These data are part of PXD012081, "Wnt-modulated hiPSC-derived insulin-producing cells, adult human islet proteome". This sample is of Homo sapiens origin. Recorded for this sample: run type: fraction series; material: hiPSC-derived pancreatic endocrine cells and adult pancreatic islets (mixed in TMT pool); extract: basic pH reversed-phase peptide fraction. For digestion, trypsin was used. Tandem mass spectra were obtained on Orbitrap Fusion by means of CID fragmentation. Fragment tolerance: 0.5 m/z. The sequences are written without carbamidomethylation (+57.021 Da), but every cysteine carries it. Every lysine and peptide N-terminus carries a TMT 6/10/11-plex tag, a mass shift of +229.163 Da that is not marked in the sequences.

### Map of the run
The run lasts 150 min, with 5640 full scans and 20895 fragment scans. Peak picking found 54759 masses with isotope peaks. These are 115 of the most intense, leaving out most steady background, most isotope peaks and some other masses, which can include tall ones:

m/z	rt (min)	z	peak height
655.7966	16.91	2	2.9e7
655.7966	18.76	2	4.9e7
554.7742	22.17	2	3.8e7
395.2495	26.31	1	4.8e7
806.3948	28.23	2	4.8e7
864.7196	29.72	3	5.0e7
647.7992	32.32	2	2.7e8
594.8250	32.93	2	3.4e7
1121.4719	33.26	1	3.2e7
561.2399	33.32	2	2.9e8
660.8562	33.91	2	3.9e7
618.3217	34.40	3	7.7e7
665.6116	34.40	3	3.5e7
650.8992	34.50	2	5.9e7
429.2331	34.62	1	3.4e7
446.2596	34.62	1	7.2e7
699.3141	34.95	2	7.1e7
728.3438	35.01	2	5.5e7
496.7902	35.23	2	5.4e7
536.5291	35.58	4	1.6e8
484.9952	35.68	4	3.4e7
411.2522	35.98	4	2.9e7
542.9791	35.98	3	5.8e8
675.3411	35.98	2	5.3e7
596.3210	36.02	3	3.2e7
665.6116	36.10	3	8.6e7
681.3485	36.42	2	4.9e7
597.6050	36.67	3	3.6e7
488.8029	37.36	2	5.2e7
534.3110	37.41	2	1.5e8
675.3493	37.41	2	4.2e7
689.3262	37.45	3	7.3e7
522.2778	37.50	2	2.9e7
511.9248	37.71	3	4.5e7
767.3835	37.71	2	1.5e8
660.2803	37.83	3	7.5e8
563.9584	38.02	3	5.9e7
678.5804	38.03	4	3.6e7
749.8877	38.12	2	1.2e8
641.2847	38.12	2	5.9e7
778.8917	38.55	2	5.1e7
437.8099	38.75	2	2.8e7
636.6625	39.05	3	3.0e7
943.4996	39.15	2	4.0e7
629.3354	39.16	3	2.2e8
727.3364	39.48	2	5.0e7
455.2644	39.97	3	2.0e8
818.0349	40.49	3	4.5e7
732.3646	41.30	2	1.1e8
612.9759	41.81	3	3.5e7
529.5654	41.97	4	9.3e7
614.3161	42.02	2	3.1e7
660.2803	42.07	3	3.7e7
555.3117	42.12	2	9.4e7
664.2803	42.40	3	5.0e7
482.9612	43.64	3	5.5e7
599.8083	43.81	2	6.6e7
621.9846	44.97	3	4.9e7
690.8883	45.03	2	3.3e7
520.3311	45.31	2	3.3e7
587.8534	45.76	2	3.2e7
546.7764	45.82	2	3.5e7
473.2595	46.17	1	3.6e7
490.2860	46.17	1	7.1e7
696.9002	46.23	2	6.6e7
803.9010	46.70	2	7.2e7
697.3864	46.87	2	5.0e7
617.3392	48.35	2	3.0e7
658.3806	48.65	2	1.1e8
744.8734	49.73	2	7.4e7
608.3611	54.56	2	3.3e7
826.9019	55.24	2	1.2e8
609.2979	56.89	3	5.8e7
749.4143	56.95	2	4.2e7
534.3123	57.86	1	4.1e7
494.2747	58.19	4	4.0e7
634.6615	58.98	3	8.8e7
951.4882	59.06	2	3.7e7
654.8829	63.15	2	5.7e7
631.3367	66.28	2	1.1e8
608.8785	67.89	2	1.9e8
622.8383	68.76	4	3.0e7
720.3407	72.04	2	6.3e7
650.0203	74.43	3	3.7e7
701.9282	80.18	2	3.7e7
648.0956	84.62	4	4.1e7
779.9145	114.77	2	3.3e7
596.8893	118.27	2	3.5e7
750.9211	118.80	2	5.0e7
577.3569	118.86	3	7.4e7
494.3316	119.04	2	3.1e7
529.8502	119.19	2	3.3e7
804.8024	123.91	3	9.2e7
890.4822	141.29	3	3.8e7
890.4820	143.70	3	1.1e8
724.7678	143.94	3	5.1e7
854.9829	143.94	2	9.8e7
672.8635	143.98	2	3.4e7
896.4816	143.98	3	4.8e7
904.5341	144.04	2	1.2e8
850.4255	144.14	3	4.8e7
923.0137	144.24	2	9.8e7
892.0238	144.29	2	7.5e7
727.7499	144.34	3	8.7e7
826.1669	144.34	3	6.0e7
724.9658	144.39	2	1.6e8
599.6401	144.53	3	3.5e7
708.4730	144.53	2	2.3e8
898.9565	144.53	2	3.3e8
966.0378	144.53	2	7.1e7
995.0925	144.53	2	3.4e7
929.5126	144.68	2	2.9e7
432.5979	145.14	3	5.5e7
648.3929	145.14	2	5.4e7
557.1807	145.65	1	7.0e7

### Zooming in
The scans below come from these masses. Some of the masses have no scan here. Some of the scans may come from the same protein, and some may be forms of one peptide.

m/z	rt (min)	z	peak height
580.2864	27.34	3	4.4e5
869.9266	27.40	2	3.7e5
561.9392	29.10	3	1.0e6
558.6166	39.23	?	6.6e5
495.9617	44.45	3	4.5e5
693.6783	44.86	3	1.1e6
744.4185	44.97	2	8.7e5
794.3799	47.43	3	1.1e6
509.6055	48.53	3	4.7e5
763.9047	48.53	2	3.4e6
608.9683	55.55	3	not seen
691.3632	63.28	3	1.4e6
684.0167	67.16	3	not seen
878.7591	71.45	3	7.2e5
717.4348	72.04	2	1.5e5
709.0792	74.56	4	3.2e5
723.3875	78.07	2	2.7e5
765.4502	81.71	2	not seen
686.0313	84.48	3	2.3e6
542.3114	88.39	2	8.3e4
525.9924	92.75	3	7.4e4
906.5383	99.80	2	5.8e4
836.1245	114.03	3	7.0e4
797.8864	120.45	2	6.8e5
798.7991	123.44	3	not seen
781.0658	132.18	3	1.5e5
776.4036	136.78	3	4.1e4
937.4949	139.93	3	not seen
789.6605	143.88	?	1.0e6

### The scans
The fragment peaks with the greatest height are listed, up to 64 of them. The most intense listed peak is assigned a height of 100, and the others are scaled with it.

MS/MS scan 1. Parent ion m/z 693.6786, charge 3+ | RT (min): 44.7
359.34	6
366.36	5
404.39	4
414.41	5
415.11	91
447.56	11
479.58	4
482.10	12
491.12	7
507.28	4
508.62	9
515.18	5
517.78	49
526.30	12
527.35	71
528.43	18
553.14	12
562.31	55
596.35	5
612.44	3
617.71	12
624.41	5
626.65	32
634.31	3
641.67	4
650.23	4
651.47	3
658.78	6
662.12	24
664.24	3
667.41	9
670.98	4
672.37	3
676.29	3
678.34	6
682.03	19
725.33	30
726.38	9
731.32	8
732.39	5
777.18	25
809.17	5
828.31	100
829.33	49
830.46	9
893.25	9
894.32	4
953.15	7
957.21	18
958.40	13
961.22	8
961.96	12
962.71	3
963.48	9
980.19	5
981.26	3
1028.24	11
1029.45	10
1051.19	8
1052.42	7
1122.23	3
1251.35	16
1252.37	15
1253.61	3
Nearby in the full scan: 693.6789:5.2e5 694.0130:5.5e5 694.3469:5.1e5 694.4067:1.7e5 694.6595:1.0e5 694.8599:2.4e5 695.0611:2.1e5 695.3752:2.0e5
Explained peaks:
* 731.32 = y7
* 828.31 = y8 +P
* 415.11 = y8++
* 957.21 = y9 +E
* 1028.24 = y10 +A
* 777.18 = y16++
* 527.35 = b3 +EPA
* 893.25 = b7
* 980.19 = b8 +S
* 1051.19 = b9 +A
* 526.30 = b9++
* 1122.23 = b10 +A
* 1251.35 = b11 +E
* 626.65 = b11++
* 528.43 = b3 13C
* 732.39 = y7 13C
* 829.33 = y8 13C
* 894.32 = b7 13C
* 958.40 = y9 13C
* 981.26 = b8 13C
* 1252.37 = b11 13C
Match: EPAPPN[Deamidated]GSAAEPPTEAASR
Match probability: 0.95
Protein: Paralemmin-1 (PALM, O75781)

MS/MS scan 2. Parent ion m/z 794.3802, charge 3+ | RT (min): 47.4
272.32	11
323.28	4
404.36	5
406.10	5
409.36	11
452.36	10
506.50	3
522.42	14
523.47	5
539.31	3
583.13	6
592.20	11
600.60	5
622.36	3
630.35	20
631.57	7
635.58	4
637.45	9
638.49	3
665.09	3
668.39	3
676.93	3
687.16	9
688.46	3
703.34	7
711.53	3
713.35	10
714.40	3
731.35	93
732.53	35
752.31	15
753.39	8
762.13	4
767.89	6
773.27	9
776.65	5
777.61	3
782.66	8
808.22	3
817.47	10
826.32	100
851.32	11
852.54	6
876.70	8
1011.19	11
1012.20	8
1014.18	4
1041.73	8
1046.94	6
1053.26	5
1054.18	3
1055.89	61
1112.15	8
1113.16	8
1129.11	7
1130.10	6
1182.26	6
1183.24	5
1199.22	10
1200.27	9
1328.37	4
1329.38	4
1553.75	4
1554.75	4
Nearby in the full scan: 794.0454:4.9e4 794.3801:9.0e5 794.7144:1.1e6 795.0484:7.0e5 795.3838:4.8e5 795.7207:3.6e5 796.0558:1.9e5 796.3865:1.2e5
Explained peaks:
* 272.32 = y2 +PR
* 409.36 = y3 +H
* 522.42 = y4 +I
* 637.45 = y5 +D
* 752.31 = y6 +D
* 851.32 = y7 +V
* 1011.19 = y8 +C
* 600.60 = y10++ +ST
* 1328.37 = y11 +E
* 665.09 = y11++
* 1553.75 = y13 +PQ
* 826.32 = y14++ +P
* 876.70 = y15++ +T
* 404.36 = b2 +SS
* 630.35 = b4 +PE
* 731.35 = b5 +T
* 592.20 = b9++
* 635.58 = b10++ +S
* 1055.89 = b17++
* 713.35 = b5-H2O
* 676.93 = b11-H2O++
* 703.34 = a5
* 523.47 = y4 13C
* 638.49 = y5 13C
* 714.40 = b5-H2O 13C
* 732.53 = b5 13C
* 753.39 = y6 13C
* 1012.20 = y8 13C
* 1329.38 = y11 13C
* 1554.75 = y13 13C
Match: SSPETPPQESTCVDDIHPR
Match probability: 0.99
Protein: Phosphatidylinositide phosphatase SAC2 (INPP5F, Q9Y2H2)

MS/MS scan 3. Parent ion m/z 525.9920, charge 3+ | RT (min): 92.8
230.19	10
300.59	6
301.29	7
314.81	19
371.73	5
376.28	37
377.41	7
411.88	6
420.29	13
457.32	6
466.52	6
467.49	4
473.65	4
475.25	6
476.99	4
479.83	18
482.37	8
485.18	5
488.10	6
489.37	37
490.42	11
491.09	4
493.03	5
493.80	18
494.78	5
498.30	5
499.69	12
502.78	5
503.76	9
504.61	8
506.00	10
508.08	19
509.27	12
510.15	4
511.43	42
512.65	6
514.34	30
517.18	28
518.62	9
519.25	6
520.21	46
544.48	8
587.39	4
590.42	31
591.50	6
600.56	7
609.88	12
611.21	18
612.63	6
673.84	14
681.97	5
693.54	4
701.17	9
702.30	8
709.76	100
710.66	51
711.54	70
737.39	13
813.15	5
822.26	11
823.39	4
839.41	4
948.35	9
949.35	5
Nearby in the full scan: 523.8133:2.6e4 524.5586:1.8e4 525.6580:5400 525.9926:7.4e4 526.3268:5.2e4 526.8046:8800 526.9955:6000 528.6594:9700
Explained peaks:
* 376.28 = y1 +K
* 489.37 = y2 +L
* 590.42 = y3 +T
* 737.39 = y4 +F
* 314.81 = b3++ +LRE
* 839.41 = b5 +PN
* 420.29 = b5++
* 493.80 = b6++ +F
* 544.48 = b7++ +T
* 482.37 = b2-NH3
* 520.21 = precursor-H2O+++
* 377.41 = y1 13C
* 490.42 = y2 13C
* 591.50 = y3 13C
Match: LREPNFTLK
Match probability: 0.99
Protein: Transmembrane protein 131 (TMEM131, Q92545)

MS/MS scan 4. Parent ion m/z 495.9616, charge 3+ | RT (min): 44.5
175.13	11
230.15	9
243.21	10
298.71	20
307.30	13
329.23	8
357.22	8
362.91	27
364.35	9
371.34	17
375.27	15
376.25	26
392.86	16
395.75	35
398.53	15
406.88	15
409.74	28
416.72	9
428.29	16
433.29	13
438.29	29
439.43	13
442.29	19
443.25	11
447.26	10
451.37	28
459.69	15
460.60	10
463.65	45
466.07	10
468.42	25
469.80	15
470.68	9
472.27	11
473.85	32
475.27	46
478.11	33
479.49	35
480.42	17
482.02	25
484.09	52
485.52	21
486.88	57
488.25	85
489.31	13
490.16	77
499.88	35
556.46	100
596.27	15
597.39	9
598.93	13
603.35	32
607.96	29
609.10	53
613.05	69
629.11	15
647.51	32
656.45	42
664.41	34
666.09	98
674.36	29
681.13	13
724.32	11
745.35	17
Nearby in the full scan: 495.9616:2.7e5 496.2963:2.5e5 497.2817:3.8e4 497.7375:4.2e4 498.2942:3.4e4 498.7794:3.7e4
Explained peaks:
* 175.13 = y1 +R
* 375.27 = y3 +IS
* 488.25 = y4 +L
* 603.35 = y5 +D
* 674.36 = y6 +A
* 745.35 = y7 +A
* 329.23 = b1 +V
* 243.21 = b2++ +R
* 307.30 = b3++ +Q
* 371.34 = b4++ +Q
* 406.88 = b5++ +A
* 442.29 = b6++ +A
* 499.88 = b7++ +D
* 556.46 = b8++ +L
* 613.05 = b9++ +I
* 656.45 = b10++ +S
* 357.22 = y3-H2O
* 490.16 = precursor-H2O+++
* 489.31 = y4 13C
Match: VRQQAADLISR
Match probability: 0.99
Protein: Splicing factor 3B subunit 1 (SF3B1, O75533)

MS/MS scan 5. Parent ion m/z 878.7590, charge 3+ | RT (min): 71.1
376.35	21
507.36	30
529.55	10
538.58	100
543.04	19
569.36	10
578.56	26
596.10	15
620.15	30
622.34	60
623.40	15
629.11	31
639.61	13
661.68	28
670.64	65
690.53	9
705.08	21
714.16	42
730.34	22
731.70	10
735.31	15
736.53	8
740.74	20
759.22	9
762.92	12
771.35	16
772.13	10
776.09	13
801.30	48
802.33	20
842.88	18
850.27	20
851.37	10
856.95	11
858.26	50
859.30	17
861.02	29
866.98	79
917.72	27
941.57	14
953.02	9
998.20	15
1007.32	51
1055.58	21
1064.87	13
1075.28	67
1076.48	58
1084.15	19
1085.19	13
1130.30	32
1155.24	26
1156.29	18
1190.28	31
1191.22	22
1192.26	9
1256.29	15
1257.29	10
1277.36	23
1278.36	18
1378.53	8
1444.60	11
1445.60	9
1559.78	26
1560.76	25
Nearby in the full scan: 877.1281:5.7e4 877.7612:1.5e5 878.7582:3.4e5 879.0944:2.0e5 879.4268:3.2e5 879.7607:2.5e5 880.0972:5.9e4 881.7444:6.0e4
Explained peaks:
* 376.35 = y1 +K
* 507.36 = y2 +M
* 622.34 = y3 +D
* 735.31 = y4 +L
* 850.27 = y5 +D
* 1075.28 = y7 +PQ
* 1190.28 = y8 +D
* 1277.36 = y9 +S
* 1378.53 = y10 +T
* 740.74 = y11++ +T
* 776.09 = y12++ +A
* 917.72 = y15++ +GPE
* 953.02 = y16++ +A
* 730.34 = b4
* 801.30 = b5 +A
* 858.26 = b6 +G
* 1155.24 = b9 +PEA
* 1256.29 = b10 +T
* 629.11 = b10++
* 1444.60 = b12 +TS
* 1559.78 = b13 +D
* 1007.32 = b17++
* 1130.30 = b19++ +DM
* 771.35 = b13-H2O++
* 941.57 = b16-H2O++
* 1055.58 = b18-H2O++
* 1064.87 = b18++ or y18-H2O++
* 623.40 = y3 13C
* 802.33 = b5 13C
* 851.37 = y5 13C
* 859.30 = b6 13C
* 1156.29 = b9 13C
* 1191.22 = y8 13C
* 1257.29 = b10 13C
* 1278.36 = y9 13C
* 1445.60 = b12 13C
* 1560.76 = b13 13C
Match: EENQAGPEATTSDPQDLDMK
Match probability: 0.99
Protein: Paralemmin-1 (PALM, O75781)

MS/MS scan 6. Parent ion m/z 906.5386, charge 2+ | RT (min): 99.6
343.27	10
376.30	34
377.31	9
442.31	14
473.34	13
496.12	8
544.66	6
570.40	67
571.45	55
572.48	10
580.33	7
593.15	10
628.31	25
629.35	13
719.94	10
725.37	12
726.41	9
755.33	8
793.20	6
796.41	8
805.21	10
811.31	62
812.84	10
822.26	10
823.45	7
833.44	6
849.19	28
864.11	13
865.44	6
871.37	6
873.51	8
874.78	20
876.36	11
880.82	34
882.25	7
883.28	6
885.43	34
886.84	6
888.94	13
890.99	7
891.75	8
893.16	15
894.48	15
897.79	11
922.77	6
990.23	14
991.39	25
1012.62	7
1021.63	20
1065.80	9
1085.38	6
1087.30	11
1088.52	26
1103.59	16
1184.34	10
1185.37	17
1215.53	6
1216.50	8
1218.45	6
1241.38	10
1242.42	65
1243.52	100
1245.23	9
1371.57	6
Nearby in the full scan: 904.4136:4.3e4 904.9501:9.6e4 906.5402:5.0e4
Explained peaks:
* 376.30 = y1 +K
* 473.34 = y2 +P
* 570.40 = y3 +P
* 796.41 = y5 +PE
* 593.15 = y9++
* 343.27 = b1 +L
* 442.31 = b2 +V
* 628.31 = b4 +EG
* 725.37 = b5 +P
* 822.26 = b6 +P
* 1242.42 = b10
* 897.79 = precursor-H2O++
* 377.31 = y1 13C
* 629.35 = b4 13C
Match: LVEGPPPPPEPPK
Match probability: 0.99
Protein: Large ribosomal subunit protein uL22m (MRPL22, Q9NWU5)

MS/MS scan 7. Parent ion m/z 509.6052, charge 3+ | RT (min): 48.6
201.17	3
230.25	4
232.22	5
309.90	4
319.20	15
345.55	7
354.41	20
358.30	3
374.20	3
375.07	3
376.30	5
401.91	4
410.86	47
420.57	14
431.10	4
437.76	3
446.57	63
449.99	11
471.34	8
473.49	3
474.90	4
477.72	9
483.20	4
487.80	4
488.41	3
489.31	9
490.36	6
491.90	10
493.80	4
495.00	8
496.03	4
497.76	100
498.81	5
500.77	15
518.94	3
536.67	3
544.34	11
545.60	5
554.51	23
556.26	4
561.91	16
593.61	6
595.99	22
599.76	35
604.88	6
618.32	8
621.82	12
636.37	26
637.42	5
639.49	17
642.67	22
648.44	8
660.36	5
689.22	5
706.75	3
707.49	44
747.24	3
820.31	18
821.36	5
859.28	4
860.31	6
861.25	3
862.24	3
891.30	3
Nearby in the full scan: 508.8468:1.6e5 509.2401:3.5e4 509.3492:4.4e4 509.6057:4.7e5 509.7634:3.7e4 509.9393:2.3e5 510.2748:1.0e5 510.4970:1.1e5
Explained peaks:
* 232.22 = y2 +GR
* 319.20 = y3 +S
* 636.37 = y6 +EST
* 354.41 = y7++ +A
* 410.86 = y8++ +I
* 544.34 = b3 +SNL
* 446.57 = b6++ +YIA
* 554.51 = b8++ +ES
* 489.31 = y5-H2O
* 595.99 = b9-H2O++
* 639.49 = b10-H2O++
* 707.49 = b4 or y7
* 820.31 = y8 or b5
* 637.42 = y6 13C
Match: SNLYIAESTSGR
Match probability: 0.99
Protein: Large ribosomal subunit protein uL22m (MRPL22, Q9NWU5)

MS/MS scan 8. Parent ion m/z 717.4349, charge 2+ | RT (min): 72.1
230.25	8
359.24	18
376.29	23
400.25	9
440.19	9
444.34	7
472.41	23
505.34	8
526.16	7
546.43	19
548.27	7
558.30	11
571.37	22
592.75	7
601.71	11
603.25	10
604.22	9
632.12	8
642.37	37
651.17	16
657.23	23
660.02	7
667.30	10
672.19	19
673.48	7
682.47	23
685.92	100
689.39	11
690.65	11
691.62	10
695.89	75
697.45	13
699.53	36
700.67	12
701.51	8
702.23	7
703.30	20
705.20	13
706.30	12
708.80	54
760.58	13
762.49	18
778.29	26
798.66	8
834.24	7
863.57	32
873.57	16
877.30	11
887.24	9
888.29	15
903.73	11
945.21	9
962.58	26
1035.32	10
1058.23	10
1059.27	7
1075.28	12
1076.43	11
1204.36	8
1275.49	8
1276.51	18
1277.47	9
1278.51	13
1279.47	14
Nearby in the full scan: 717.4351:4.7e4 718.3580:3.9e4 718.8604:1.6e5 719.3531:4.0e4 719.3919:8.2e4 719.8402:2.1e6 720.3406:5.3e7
Explained peaks:
* 376.29 = y1 +K
* 546.43 = y3 +GL
* 762.49 = y5 +SE
* 863.57 = y6 +T
* 962.58 = y7 +V
* 359.24 = b1 +E
* 472.41 = b2 +I
* 571.37 = b3 +V
* 444.34 = a2
* 708.80 = precursor-H2O++
Match: EIVTSEGLK
Match probability: 0.99
Protein: E3 ubiquitin-protein ligase SHPRH (SHPRH, Q149N8)

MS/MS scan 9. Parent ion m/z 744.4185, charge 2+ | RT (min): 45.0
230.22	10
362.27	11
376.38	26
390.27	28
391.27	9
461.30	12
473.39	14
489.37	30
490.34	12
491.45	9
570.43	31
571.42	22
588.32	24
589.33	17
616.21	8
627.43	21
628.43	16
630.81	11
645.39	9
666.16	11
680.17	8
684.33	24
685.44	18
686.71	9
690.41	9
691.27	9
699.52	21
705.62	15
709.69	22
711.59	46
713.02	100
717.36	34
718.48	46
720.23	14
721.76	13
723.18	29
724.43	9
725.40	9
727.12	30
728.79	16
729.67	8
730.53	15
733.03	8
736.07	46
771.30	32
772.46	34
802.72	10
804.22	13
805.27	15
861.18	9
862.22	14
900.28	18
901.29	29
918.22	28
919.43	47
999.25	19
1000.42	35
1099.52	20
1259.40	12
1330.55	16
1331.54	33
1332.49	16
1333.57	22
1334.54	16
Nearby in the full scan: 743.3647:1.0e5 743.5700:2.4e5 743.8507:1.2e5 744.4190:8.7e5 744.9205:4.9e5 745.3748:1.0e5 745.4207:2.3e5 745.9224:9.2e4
Explained peaks:
* 376.38 = y1 +K
* 473.39 = y2 +P
* 570.43 = y3 +P
* 627.43 = y4 +G
* 684.33 = y5 +G
* 771.30 = y6 +S
* 390.27 = b1 +C
* 489.37 = b2 +V
* 588.32 = b3 +V
* 717.36 = b4 +E
* 804.22 = b5 +S
* 362.27 = a1
* 461.30 = a2
* 900.28 = y7 or b7-H2O
* 391.27 = b1 13C
* 490.34 = b2 13C
Match: CVVESGGPPK
Match probability: 0.99
Protein: Neogenin (NEO1, Q92859)

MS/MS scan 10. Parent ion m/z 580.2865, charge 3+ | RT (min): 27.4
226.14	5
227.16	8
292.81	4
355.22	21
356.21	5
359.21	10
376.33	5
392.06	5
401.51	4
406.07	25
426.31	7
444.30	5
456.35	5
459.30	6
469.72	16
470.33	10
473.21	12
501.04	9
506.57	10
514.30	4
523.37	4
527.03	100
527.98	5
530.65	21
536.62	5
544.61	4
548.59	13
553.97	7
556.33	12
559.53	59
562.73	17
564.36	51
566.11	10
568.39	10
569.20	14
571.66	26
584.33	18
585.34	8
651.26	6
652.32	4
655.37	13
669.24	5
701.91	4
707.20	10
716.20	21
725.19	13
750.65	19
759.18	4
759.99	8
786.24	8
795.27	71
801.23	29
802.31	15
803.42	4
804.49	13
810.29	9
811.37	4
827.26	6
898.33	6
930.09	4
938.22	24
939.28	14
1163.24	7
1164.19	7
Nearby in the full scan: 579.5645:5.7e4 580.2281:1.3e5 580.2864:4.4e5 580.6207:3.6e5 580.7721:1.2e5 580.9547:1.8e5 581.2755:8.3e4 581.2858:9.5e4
Explained peaks:
* 392.06 = y4
* 801.23 = y8
* 359.21 = b1 +E
* 584.33 = b3 +PQ
* 810.29 = b5 +PE
* 938.22 = b6 +Q
* 469.72 = b6++
* 725.19 = b11++
* 566.11 = b3-H2O
* 795.27 = b13-H2O++
* 556.33 = a3
* 585.34 = b3 13C
* 802.31 = y8 13C
* 811.37 = b5 13C
* 939.28 = b6 13C
Match: EPQPEQPQPSTSAN
Match probability: 0.99
Protein: ATP-dependent RNA helicase DDX24 (DDX24, Q9GZR7)

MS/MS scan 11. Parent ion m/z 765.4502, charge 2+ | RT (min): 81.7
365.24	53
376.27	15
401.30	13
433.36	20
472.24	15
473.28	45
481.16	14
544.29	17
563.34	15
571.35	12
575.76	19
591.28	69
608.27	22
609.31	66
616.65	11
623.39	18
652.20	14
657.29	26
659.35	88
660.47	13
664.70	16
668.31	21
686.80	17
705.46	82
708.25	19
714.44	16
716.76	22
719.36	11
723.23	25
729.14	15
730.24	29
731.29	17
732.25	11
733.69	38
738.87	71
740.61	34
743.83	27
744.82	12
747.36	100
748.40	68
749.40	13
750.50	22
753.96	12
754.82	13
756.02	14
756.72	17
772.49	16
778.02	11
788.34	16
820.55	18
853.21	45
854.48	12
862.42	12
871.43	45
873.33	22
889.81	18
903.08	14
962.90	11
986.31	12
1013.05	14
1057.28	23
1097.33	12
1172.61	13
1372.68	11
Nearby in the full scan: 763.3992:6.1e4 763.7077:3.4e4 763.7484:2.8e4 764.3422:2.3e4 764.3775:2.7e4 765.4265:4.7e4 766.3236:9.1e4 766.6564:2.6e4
Explained peaks:
* 376.27 = y1 +K
* 433.36 = y2 +G
* 659.35 = y4 +PE
* 772.49 = y5 +L
* 873.33 = y6 +T
* 1172.61 = y9 +DAL
* 473.28 = b2 +QD
* 544.29 = b3 +A
* 657.29 = b4 +L
* 871.43 = b6 +TL
* 854.48 = b6-NH3
* 756.72 = precursor-H2O++
* 660.47 = y4 13C
Match: QDALTLPEGK
Match probability: 0.99
Protein: E3 ubiquitin-protein ligase SHPRH (SHPRH, Q149N8)

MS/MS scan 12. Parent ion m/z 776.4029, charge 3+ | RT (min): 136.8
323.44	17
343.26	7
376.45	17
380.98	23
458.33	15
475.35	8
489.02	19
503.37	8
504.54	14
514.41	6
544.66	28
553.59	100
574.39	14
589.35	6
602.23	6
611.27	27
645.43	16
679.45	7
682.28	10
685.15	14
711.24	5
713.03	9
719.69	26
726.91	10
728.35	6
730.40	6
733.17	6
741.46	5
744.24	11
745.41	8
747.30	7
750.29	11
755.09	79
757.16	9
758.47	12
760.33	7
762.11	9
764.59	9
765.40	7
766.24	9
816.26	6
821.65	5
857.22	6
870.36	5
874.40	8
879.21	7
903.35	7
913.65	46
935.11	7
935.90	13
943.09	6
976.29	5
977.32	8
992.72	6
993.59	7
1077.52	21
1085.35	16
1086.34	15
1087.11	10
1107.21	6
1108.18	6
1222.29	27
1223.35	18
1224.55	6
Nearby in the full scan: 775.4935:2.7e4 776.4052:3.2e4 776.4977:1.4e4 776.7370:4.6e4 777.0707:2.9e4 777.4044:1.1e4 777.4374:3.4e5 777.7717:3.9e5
Explained peaks:
* 645.43 = y3 +LKR
* 323.44 = y3++
* 760.33 = y4 +D
* 380.98 = y4++
* 976.29 = y6 +TD
* 713.03 = y10++
* 504.54 = y11+++ +S
* 821.65 = y12++ +M
* 935.90 = y14++ +IN
* 992.72 = y15++ +D
* 343.26 = b1 +I
* 458.33 = b2 +D
* 685.15 = b4 +IN
* 816.26 = b5 +M
* 903.35 = b6 +S
* 1222.29 = b9 +GFN[Deamidated]
* 726.91 = b11++ +ET
* 1077.52 = b15++
* 747.30 = y11-H2O++
* 1223.35 = b9 13C
Match: IDINMSGFN[Deamidated]ETDDLKR
Match probability: 0.95
Protein: Plastin-3 (PLS3, P13797)

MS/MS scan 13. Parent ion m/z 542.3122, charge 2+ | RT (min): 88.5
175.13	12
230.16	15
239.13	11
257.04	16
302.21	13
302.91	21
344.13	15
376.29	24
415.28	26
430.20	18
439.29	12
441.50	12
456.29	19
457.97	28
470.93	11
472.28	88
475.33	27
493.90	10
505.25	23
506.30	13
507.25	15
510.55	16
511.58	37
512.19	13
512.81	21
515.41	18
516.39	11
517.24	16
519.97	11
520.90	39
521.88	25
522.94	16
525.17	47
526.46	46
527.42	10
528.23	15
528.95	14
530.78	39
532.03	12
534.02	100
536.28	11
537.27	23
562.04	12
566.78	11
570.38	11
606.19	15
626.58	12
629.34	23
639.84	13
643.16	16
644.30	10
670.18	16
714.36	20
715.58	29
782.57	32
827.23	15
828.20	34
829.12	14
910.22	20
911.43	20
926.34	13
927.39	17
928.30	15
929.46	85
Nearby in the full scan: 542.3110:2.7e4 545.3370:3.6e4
Explained peaks: nothing assigned
Match: no confident match

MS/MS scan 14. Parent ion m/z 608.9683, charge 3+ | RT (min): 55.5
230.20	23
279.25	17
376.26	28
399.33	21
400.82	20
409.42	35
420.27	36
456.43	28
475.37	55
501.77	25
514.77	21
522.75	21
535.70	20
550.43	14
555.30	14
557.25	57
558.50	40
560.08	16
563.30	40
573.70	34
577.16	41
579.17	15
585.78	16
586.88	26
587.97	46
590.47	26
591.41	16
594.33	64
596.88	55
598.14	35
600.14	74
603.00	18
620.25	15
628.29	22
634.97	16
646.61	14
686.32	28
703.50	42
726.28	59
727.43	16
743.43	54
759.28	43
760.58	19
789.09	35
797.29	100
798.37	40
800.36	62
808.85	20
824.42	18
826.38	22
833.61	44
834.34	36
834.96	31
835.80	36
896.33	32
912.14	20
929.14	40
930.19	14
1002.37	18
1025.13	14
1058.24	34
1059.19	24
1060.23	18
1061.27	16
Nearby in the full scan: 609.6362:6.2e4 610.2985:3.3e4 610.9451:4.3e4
Explained peaks:
* 420.27 = y3 +MNR
* 557.25 = y4 +H
* 279.25 = y4++
* 686.32 = y5 +E
* 800.36 = y6 +N
* 400.82 = y6++
* 514.77 = y8++ +VE
* 550.43 = y9++ +A
* 563.30 = b3 +YGI
* 726.28 = b4 +Y
* 797.29 = b5 +A
* 896.33 = b6 +V
* 634.97 = b9++ +ENE
* 703.50 = b10++ +H
* 826.38 = b12++ +MN
* 603.00 = precursor-H2O+++
* 727.43 = b4 13C
* 798.37 = b5 13C
Match: YGIYAVENEHMNR
Match probability: 0.99
Protein: Vesicle transport through interaction with t-SNAREs homolog 1B (VTI1B, Q9UEU0)

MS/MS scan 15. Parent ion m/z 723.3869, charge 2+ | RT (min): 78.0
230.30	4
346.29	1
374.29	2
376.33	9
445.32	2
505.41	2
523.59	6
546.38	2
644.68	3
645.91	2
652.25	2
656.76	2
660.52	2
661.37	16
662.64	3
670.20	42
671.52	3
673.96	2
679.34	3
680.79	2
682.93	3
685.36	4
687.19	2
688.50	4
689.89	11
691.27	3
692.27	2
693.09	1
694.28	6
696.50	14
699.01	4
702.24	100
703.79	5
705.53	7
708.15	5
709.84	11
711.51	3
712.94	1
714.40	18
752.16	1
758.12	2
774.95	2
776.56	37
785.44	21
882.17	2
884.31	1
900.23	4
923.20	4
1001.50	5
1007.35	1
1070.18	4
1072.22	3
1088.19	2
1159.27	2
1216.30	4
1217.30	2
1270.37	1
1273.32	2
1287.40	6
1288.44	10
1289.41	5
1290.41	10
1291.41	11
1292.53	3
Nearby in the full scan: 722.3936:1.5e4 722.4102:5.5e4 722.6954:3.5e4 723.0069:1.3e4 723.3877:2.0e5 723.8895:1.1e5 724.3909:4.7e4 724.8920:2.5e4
Explained peaks:
* 376.33 = y1 +K
* 523.59 = y2 +F
* 670.20 = y3 +F
* 785.44 = y4 +D
* 1001.50 = y6 +TD
* 374.29 = b2 +GS
* 445.32 = b3 +A
* 661.37 = b5 +TD
* 776.56 = b6 +D
* 714.40 = precursor-H2O++
Match: GSATDDFFK
Match probability: 0.90
Alternatives: TNTDDFFK, 0.10
More than one sequence is compatible with the scan.
Protein: Epidermal growth factor receptor substrate 15-like 1 (EPS15L1, Q9UBC2)

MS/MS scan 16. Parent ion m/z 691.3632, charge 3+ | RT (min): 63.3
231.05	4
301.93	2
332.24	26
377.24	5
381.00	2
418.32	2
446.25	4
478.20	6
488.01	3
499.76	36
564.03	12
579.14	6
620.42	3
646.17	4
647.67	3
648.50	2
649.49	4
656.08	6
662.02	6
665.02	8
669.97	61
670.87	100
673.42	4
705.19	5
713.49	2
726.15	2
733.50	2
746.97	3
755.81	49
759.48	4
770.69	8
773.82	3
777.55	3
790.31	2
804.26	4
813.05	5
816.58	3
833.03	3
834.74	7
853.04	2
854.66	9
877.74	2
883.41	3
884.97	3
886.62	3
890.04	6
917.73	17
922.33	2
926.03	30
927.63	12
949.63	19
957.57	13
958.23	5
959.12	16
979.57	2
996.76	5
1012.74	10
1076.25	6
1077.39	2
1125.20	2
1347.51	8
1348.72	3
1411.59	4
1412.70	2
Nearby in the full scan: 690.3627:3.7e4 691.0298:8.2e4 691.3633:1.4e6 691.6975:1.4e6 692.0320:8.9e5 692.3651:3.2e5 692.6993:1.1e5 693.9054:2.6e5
Explained peaks:
* 755.81 = y11++
* 813.05 = y12++ +D
* 886.62 = y13++ +M[Oxidation]
* 777.55 = b5
* 1411.59 = b11
* 884.97 = b12++ +K
* 949.63 = b13++ +E
* 979.57 = y6-NH3
* 1412.70 = b11 13C
Match: AM[Oxidation]DTLGIEYGDKER
Match probability: 0.99
Protein: Guanine nucleotide-binding protein G(o) subunit alpha (GNAO1, P09471)

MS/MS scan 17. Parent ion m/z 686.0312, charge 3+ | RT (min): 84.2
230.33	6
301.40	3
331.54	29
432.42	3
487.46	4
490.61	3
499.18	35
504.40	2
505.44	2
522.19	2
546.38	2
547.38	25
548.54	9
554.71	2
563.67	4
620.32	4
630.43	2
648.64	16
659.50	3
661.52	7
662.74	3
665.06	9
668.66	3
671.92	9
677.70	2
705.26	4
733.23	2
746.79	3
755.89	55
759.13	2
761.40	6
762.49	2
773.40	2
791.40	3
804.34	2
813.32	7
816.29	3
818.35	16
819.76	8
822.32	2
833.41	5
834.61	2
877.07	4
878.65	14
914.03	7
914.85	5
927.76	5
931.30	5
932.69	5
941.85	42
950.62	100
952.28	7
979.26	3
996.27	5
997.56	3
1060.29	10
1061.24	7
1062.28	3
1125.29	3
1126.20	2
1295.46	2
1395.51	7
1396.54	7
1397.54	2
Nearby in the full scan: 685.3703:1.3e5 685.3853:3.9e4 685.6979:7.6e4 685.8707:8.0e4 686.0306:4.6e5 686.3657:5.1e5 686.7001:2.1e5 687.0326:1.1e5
Compared with scan 16, the neutral mass is about 16.00 Da lighter. Shared peaks include that scan's y11++. Shifted by that mass, divided by the ion's charge: scan 16's b5 to 761.40, b11 to 1395.51, b12++ to 877.07, b13++ to 941.85, y13++ to 878.65.
Explained peaks:
* 661.52 = y3 +KER
* 331.54 = y3++
* 833.41 = y5 +GD
* 499.18 = y6++ +Y
* 648.64 = y9++ +GIE
* 755.89 = y11++ +TL
* 878.65 = y13++ +MD
* 547.38 = b3 +AMD
* 761.40 = b5 +TL
* 818.35 = b6 +G
* 931.30 = b7 +I
* 1060.29 = b8 +E
* 1395.51 = b11 +YGD
* 877.07 = b12++ +K
* 941.85 = b13++ +E
* 548.54 = b3 13C
* 762.49 = b5 13C
* 1061.24 = b8 13C
* 1396.54 = b11 13C
Match: AMDTLGIEYGDKER
Match probability: 0.99
Protein: Guanine nucleotide-binding protein G(o) subunit alpha (GNAO1, P09471)

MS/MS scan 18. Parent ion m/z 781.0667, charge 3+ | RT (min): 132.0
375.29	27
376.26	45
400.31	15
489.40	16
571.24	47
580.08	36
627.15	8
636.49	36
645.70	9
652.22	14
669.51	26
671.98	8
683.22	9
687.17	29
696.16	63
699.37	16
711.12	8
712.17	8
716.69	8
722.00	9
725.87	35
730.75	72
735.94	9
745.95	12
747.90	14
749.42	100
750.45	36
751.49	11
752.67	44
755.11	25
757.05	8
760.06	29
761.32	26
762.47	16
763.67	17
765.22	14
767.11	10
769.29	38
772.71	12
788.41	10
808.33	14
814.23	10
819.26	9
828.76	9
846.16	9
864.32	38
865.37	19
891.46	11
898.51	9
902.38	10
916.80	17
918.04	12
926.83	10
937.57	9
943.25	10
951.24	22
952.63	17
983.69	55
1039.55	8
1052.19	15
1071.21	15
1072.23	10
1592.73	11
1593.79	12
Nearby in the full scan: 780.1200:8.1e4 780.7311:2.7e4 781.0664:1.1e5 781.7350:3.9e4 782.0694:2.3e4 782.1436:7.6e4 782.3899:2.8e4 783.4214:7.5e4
Explained peaks:
* 376.26 = y1 +K
* 489.40 = y2 +I
* 652.22 = y3 +Y
* 749.42 = y4 +P
* 375.29 = y4++
* 864.32 = y5 +D
* 951.24 = y6 +S
* 400.31 = b2 +GL
* 699.37 = b5 +PAM
* 814.23 = b6 +D
* 943.25 = b7 +E
* 580.08 = b9++ +QS
* 645.70 = b10++ +M
* 696.16 = b11++ +T
* 1592.73 = b13 +SD
* 926.83 = b15++ +PY
* 983.69 = b16++ +I
* 750.45 = y4 13C
* 865.37 = y5 13C
* 1593.79 = b13 13C
Match: GLPAMDEQSMTSDPYIK
Match probability: 0.99
Protein: Synaptotagmin-4 (SYT4, Q9H2B2)

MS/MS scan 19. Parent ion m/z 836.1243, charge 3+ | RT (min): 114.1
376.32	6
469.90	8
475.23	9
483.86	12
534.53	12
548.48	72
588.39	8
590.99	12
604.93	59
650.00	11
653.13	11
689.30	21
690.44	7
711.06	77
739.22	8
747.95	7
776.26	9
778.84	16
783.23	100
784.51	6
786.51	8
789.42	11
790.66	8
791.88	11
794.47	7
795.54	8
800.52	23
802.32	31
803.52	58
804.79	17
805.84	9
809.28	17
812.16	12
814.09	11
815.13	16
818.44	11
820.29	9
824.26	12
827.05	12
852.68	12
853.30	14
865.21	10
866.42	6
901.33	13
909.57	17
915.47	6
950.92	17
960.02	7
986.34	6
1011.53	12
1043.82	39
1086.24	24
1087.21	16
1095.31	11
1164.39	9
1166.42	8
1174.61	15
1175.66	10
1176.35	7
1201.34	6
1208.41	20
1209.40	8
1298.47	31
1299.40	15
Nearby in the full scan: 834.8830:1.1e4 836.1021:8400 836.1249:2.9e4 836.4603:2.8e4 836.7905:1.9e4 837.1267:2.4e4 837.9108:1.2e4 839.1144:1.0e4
Explained peaks:
* 475.23 = y4
* 588.39 = y5 +I
* 689.30 = y6 +T
* 802.32 = y7 +I
* 901.33 = y8 +V
* 1086.24 = y10 +GQ
* 1201.34 = y11 +D
* 1298.47 = y12 +P
* 650.00 = y12++
* 483.86 = b4++
* 1095.31 = b5 +E
* 548.48 = b5++
* 1208.41 = b6 +L
* 604.93 = b6++
* 653.13 = b7++ +P
* 711.06 = b8++ +D
* 739.22 = b9++ +G
* 853.30 = b11++ +QV
* 909.57 = b12++ +I
* 960.02 = b13++ +T
* 1166.42 = b17++
* 794.47 = b10-H2O++
* 950.92 = b13-H2O++
* 803.52 = b10++ or b3
* 690.44 = y6 13C
* 1087.21 = y10 13C
* 1209.40 = b6 13C
* 1299.40 = y12 13C
Match: EKSYELPDGQVITIGNER
Match probability: 0.99
Protein: Actin, cytoplasmic 1 (ACTB, P60709) (or a close relative)

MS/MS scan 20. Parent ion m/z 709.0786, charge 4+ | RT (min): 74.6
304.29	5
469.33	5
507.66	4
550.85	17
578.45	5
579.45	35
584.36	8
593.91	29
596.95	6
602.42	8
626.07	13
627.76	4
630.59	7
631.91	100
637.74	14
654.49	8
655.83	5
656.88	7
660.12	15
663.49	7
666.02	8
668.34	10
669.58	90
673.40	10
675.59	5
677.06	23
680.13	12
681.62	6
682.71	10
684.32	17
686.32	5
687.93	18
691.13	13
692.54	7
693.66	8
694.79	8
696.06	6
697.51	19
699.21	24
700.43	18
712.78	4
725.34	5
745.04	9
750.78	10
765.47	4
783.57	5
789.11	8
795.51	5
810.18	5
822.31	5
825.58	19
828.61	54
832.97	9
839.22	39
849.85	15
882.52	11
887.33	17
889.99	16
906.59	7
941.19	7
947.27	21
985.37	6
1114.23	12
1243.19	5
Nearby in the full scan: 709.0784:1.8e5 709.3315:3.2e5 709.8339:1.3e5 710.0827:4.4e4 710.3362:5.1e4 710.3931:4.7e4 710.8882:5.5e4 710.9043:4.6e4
Explained peaks:
* 584.36 = y4
* 699.21 = y5 +D
* 828.61 = y6 +E
* 602.42 = b8++
* 684.32 = b9++ +Y
* 825.58 = b12++ +GPE
* 550.85 = b12+++
* 889.99 = b13++ +E
* 947.27 = b14++ +N
* 631.91 = b14+++
* 669.58 = b15+++ +L
* 750.78 = b17+++ +ED
* 789.11 = b18+++ +D
* 832.97 = b19+++ +M
* 887.33 = b20+++ +Y
* 725.34 = y12-H2O++
* 654.49 = b4-H2O
Match: ETIVHQHEYGPEENLEDDMYR
Match probability: 0.99
Protein: DNA repair protein complementing XP-A cells (XPA, P23025)

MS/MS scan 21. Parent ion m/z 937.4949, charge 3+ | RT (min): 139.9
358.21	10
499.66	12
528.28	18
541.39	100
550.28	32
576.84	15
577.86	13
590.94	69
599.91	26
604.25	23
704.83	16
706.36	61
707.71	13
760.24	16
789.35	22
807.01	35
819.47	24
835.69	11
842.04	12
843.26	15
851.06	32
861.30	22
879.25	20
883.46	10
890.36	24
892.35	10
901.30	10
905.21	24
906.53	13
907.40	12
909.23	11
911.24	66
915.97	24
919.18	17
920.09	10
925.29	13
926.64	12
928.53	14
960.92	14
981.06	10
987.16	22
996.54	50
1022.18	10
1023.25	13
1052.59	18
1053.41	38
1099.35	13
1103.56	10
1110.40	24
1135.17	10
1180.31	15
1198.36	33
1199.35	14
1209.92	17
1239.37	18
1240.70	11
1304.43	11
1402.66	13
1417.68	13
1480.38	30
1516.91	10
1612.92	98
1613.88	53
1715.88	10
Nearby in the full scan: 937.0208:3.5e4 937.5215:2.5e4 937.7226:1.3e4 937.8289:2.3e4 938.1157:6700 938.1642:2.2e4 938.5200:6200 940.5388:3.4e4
Explained peaks:
* 706.36 = y6
* 819.47 = y7 +L
* 890.36 = y8 +A
* 1053.41 = y9 +Y
* 1110.40 = y10 +G
* 1239.37 = y11 +E
* 1402.66 = y12 +Y
* 1612.92 = y14 +PI
* 807.01 = y14++
* 604.25 = b4
* 760.24 = b6 +GV
* 861.30 = b7 +T
* 499.66 = b8++ +H
* 1099.35 = b9 +T
* 550.28 = b9++
* 1198.36 = b10 +V
* 599.91 = b10++
* 704.83 = b12++ +PI
* 851.06 = b14++ +YE
* 879.25 = b15++ +G
* 960.92 = b16++ +Y
* 996.54 = b17++ +A
* 843.26 = b7-H2O
* 842.04 = b14-H2O++ or b22+++
* 1199.35 = b10 13C
* 1613.88 = y14 13C
Match: DSGDGVTHTVPIYEGYALPHAILR
Match probability: 0.99
Protein: Actin, cytoplasmic 1 (ACTB, P60709) (or a close relative)

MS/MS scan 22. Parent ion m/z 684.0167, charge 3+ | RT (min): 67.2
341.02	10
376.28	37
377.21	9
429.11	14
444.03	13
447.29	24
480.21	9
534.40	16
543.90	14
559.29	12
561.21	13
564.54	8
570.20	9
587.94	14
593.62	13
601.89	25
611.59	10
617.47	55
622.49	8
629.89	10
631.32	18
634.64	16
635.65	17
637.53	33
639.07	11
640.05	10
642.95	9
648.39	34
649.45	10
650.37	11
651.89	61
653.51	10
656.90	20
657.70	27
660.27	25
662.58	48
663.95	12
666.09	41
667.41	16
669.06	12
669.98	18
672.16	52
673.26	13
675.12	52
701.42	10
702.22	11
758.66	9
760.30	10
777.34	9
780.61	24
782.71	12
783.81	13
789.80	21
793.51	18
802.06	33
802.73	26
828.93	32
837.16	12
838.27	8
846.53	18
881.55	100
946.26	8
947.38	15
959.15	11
Explained peaks:
* 376.28 = y1 +K
* 447.29 = y2 +A
* 534.40 = y3 +S
* 648.39 = y4 +N
* 777.34 = y5 +E
* 667.41 = y10++
* 846.53 = b6
* 480.21 = b7++ +I
* 601.89 = b9++ +QD
* 637.53 = b10++ +A
* 828.93 = b14-H2O++
* 377.21 = y1 13C
* 649.45 = y4 13C
Match: DVGSEEIQDAENSAK
Match probability: 0.99
Protein: Centrosome-associated protein ALMS1 (ALMS1, Q8TCU4)

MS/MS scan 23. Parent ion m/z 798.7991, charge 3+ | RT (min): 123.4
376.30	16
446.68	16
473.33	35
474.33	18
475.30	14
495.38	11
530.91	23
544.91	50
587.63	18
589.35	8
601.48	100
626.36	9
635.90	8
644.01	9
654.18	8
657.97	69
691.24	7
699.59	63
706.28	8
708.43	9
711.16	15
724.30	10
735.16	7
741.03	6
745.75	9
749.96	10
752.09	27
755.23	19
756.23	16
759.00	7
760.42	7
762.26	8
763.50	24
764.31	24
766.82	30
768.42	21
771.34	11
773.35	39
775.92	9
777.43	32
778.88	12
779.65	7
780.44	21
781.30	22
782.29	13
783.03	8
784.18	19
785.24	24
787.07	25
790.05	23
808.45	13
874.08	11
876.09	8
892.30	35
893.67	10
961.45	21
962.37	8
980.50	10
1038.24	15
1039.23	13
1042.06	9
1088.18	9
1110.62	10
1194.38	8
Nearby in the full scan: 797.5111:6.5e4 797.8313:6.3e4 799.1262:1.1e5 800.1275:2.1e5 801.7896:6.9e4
Explained peaks: nothing assigned
Match: unassigned

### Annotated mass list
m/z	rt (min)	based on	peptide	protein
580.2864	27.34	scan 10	EPQPEQPQPSTSAN	DDX24
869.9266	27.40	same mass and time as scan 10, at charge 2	EPQPEQPQPSTSAN	DDX24
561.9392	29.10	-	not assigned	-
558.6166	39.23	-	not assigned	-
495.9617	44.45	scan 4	VRQQAADLISR	SF3B1
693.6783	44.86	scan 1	EPAPPN[Deamidated]GSAAEPPTEAASR	PALM
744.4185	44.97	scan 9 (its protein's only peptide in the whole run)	CVVESGGPPK	NEO1 (rests on one peptide)
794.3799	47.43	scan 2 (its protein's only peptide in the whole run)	SSPETPPQESTCVDDIHPR	INPP5F (rests on one peptide)
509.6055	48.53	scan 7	SNLYIAESTSGR	MRPL22
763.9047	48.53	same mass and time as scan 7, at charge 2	SNLYIAESTSGR	MRPL22
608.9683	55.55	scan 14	YGIYAVENEHMNR	VTI1B
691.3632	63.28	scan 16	AM[Oxidation]DTLGIEYGDKER	GNAO1
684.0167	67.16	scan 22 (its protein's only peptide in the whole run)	DVGSEEIQDAENSAK	ALMS1 (rests on one peptide)
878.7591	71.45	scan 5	EENQAGPEATTSDPQDLDMK	PALM
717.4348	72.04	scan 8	EIVTSEGLK	SHPRH
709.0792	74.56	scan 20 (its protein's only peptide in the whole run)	ETIVHQHEYGPEENLEDDMYR	XPA (rests on one peptide)
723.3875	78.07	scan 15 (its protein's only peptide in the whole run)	GSATDDFFK	EPS15L1 (rests on one peptide)
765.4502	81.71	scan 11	QDALTLPEGK	SHPRH
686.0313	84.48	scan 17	AMDTLGIEYGDKER	GNAO1
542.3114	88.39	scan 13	not assigned	-
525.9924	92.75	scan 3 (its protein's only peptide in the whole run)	LREPNFTLK	TMEM131 (rests on one peptide)
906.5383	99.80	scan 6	LVEGPPPPPEPPK	MRPL22
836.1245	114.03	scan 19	EKSYELPDGQVITIGNER	ACTB (or a close relative)
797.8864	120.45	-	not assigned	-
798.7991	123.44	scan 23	not assigned	-
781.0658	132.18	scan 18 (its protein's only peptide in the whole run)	GLPAMDEQSMTSDPYIK	SYT4 (rests on one peptide)
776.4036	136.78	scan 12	IDINMSGFN[Deamidated]ETDDLKR	PLS3
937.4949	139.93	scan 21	DSGDGVTHTVPIYEGYALPHAILR	ACTB (or a close relative)
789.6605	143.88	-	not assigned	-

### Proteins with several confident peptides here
- Scans 1 and 5: 2 peptides of Paralemmin-1 (PALM, O75781). These scans cover residues 339-377 of its 387 residues.
- Scans 6 and 7: 2 peptides of Large ribosomal subunit protein uL22m (MRPL22, Q9NWU5). These scans cover residues 132-143 and 172-184 of its 206 residues.
- Scans 8 and 11: 2 peptides of E3 ubiquitin-protein ligase SHPRH (SHPRH, Q149N8). These scans cover residues 337-345 and 397-406 of its 1683 residues.
- Scans 19 and 21: 2 peptides of Actin, cytoplasmic 1 (ACTB, P60709). These scans cover residues 154-177 and 237-254 of its 375 residues. Each could also come from a close relative.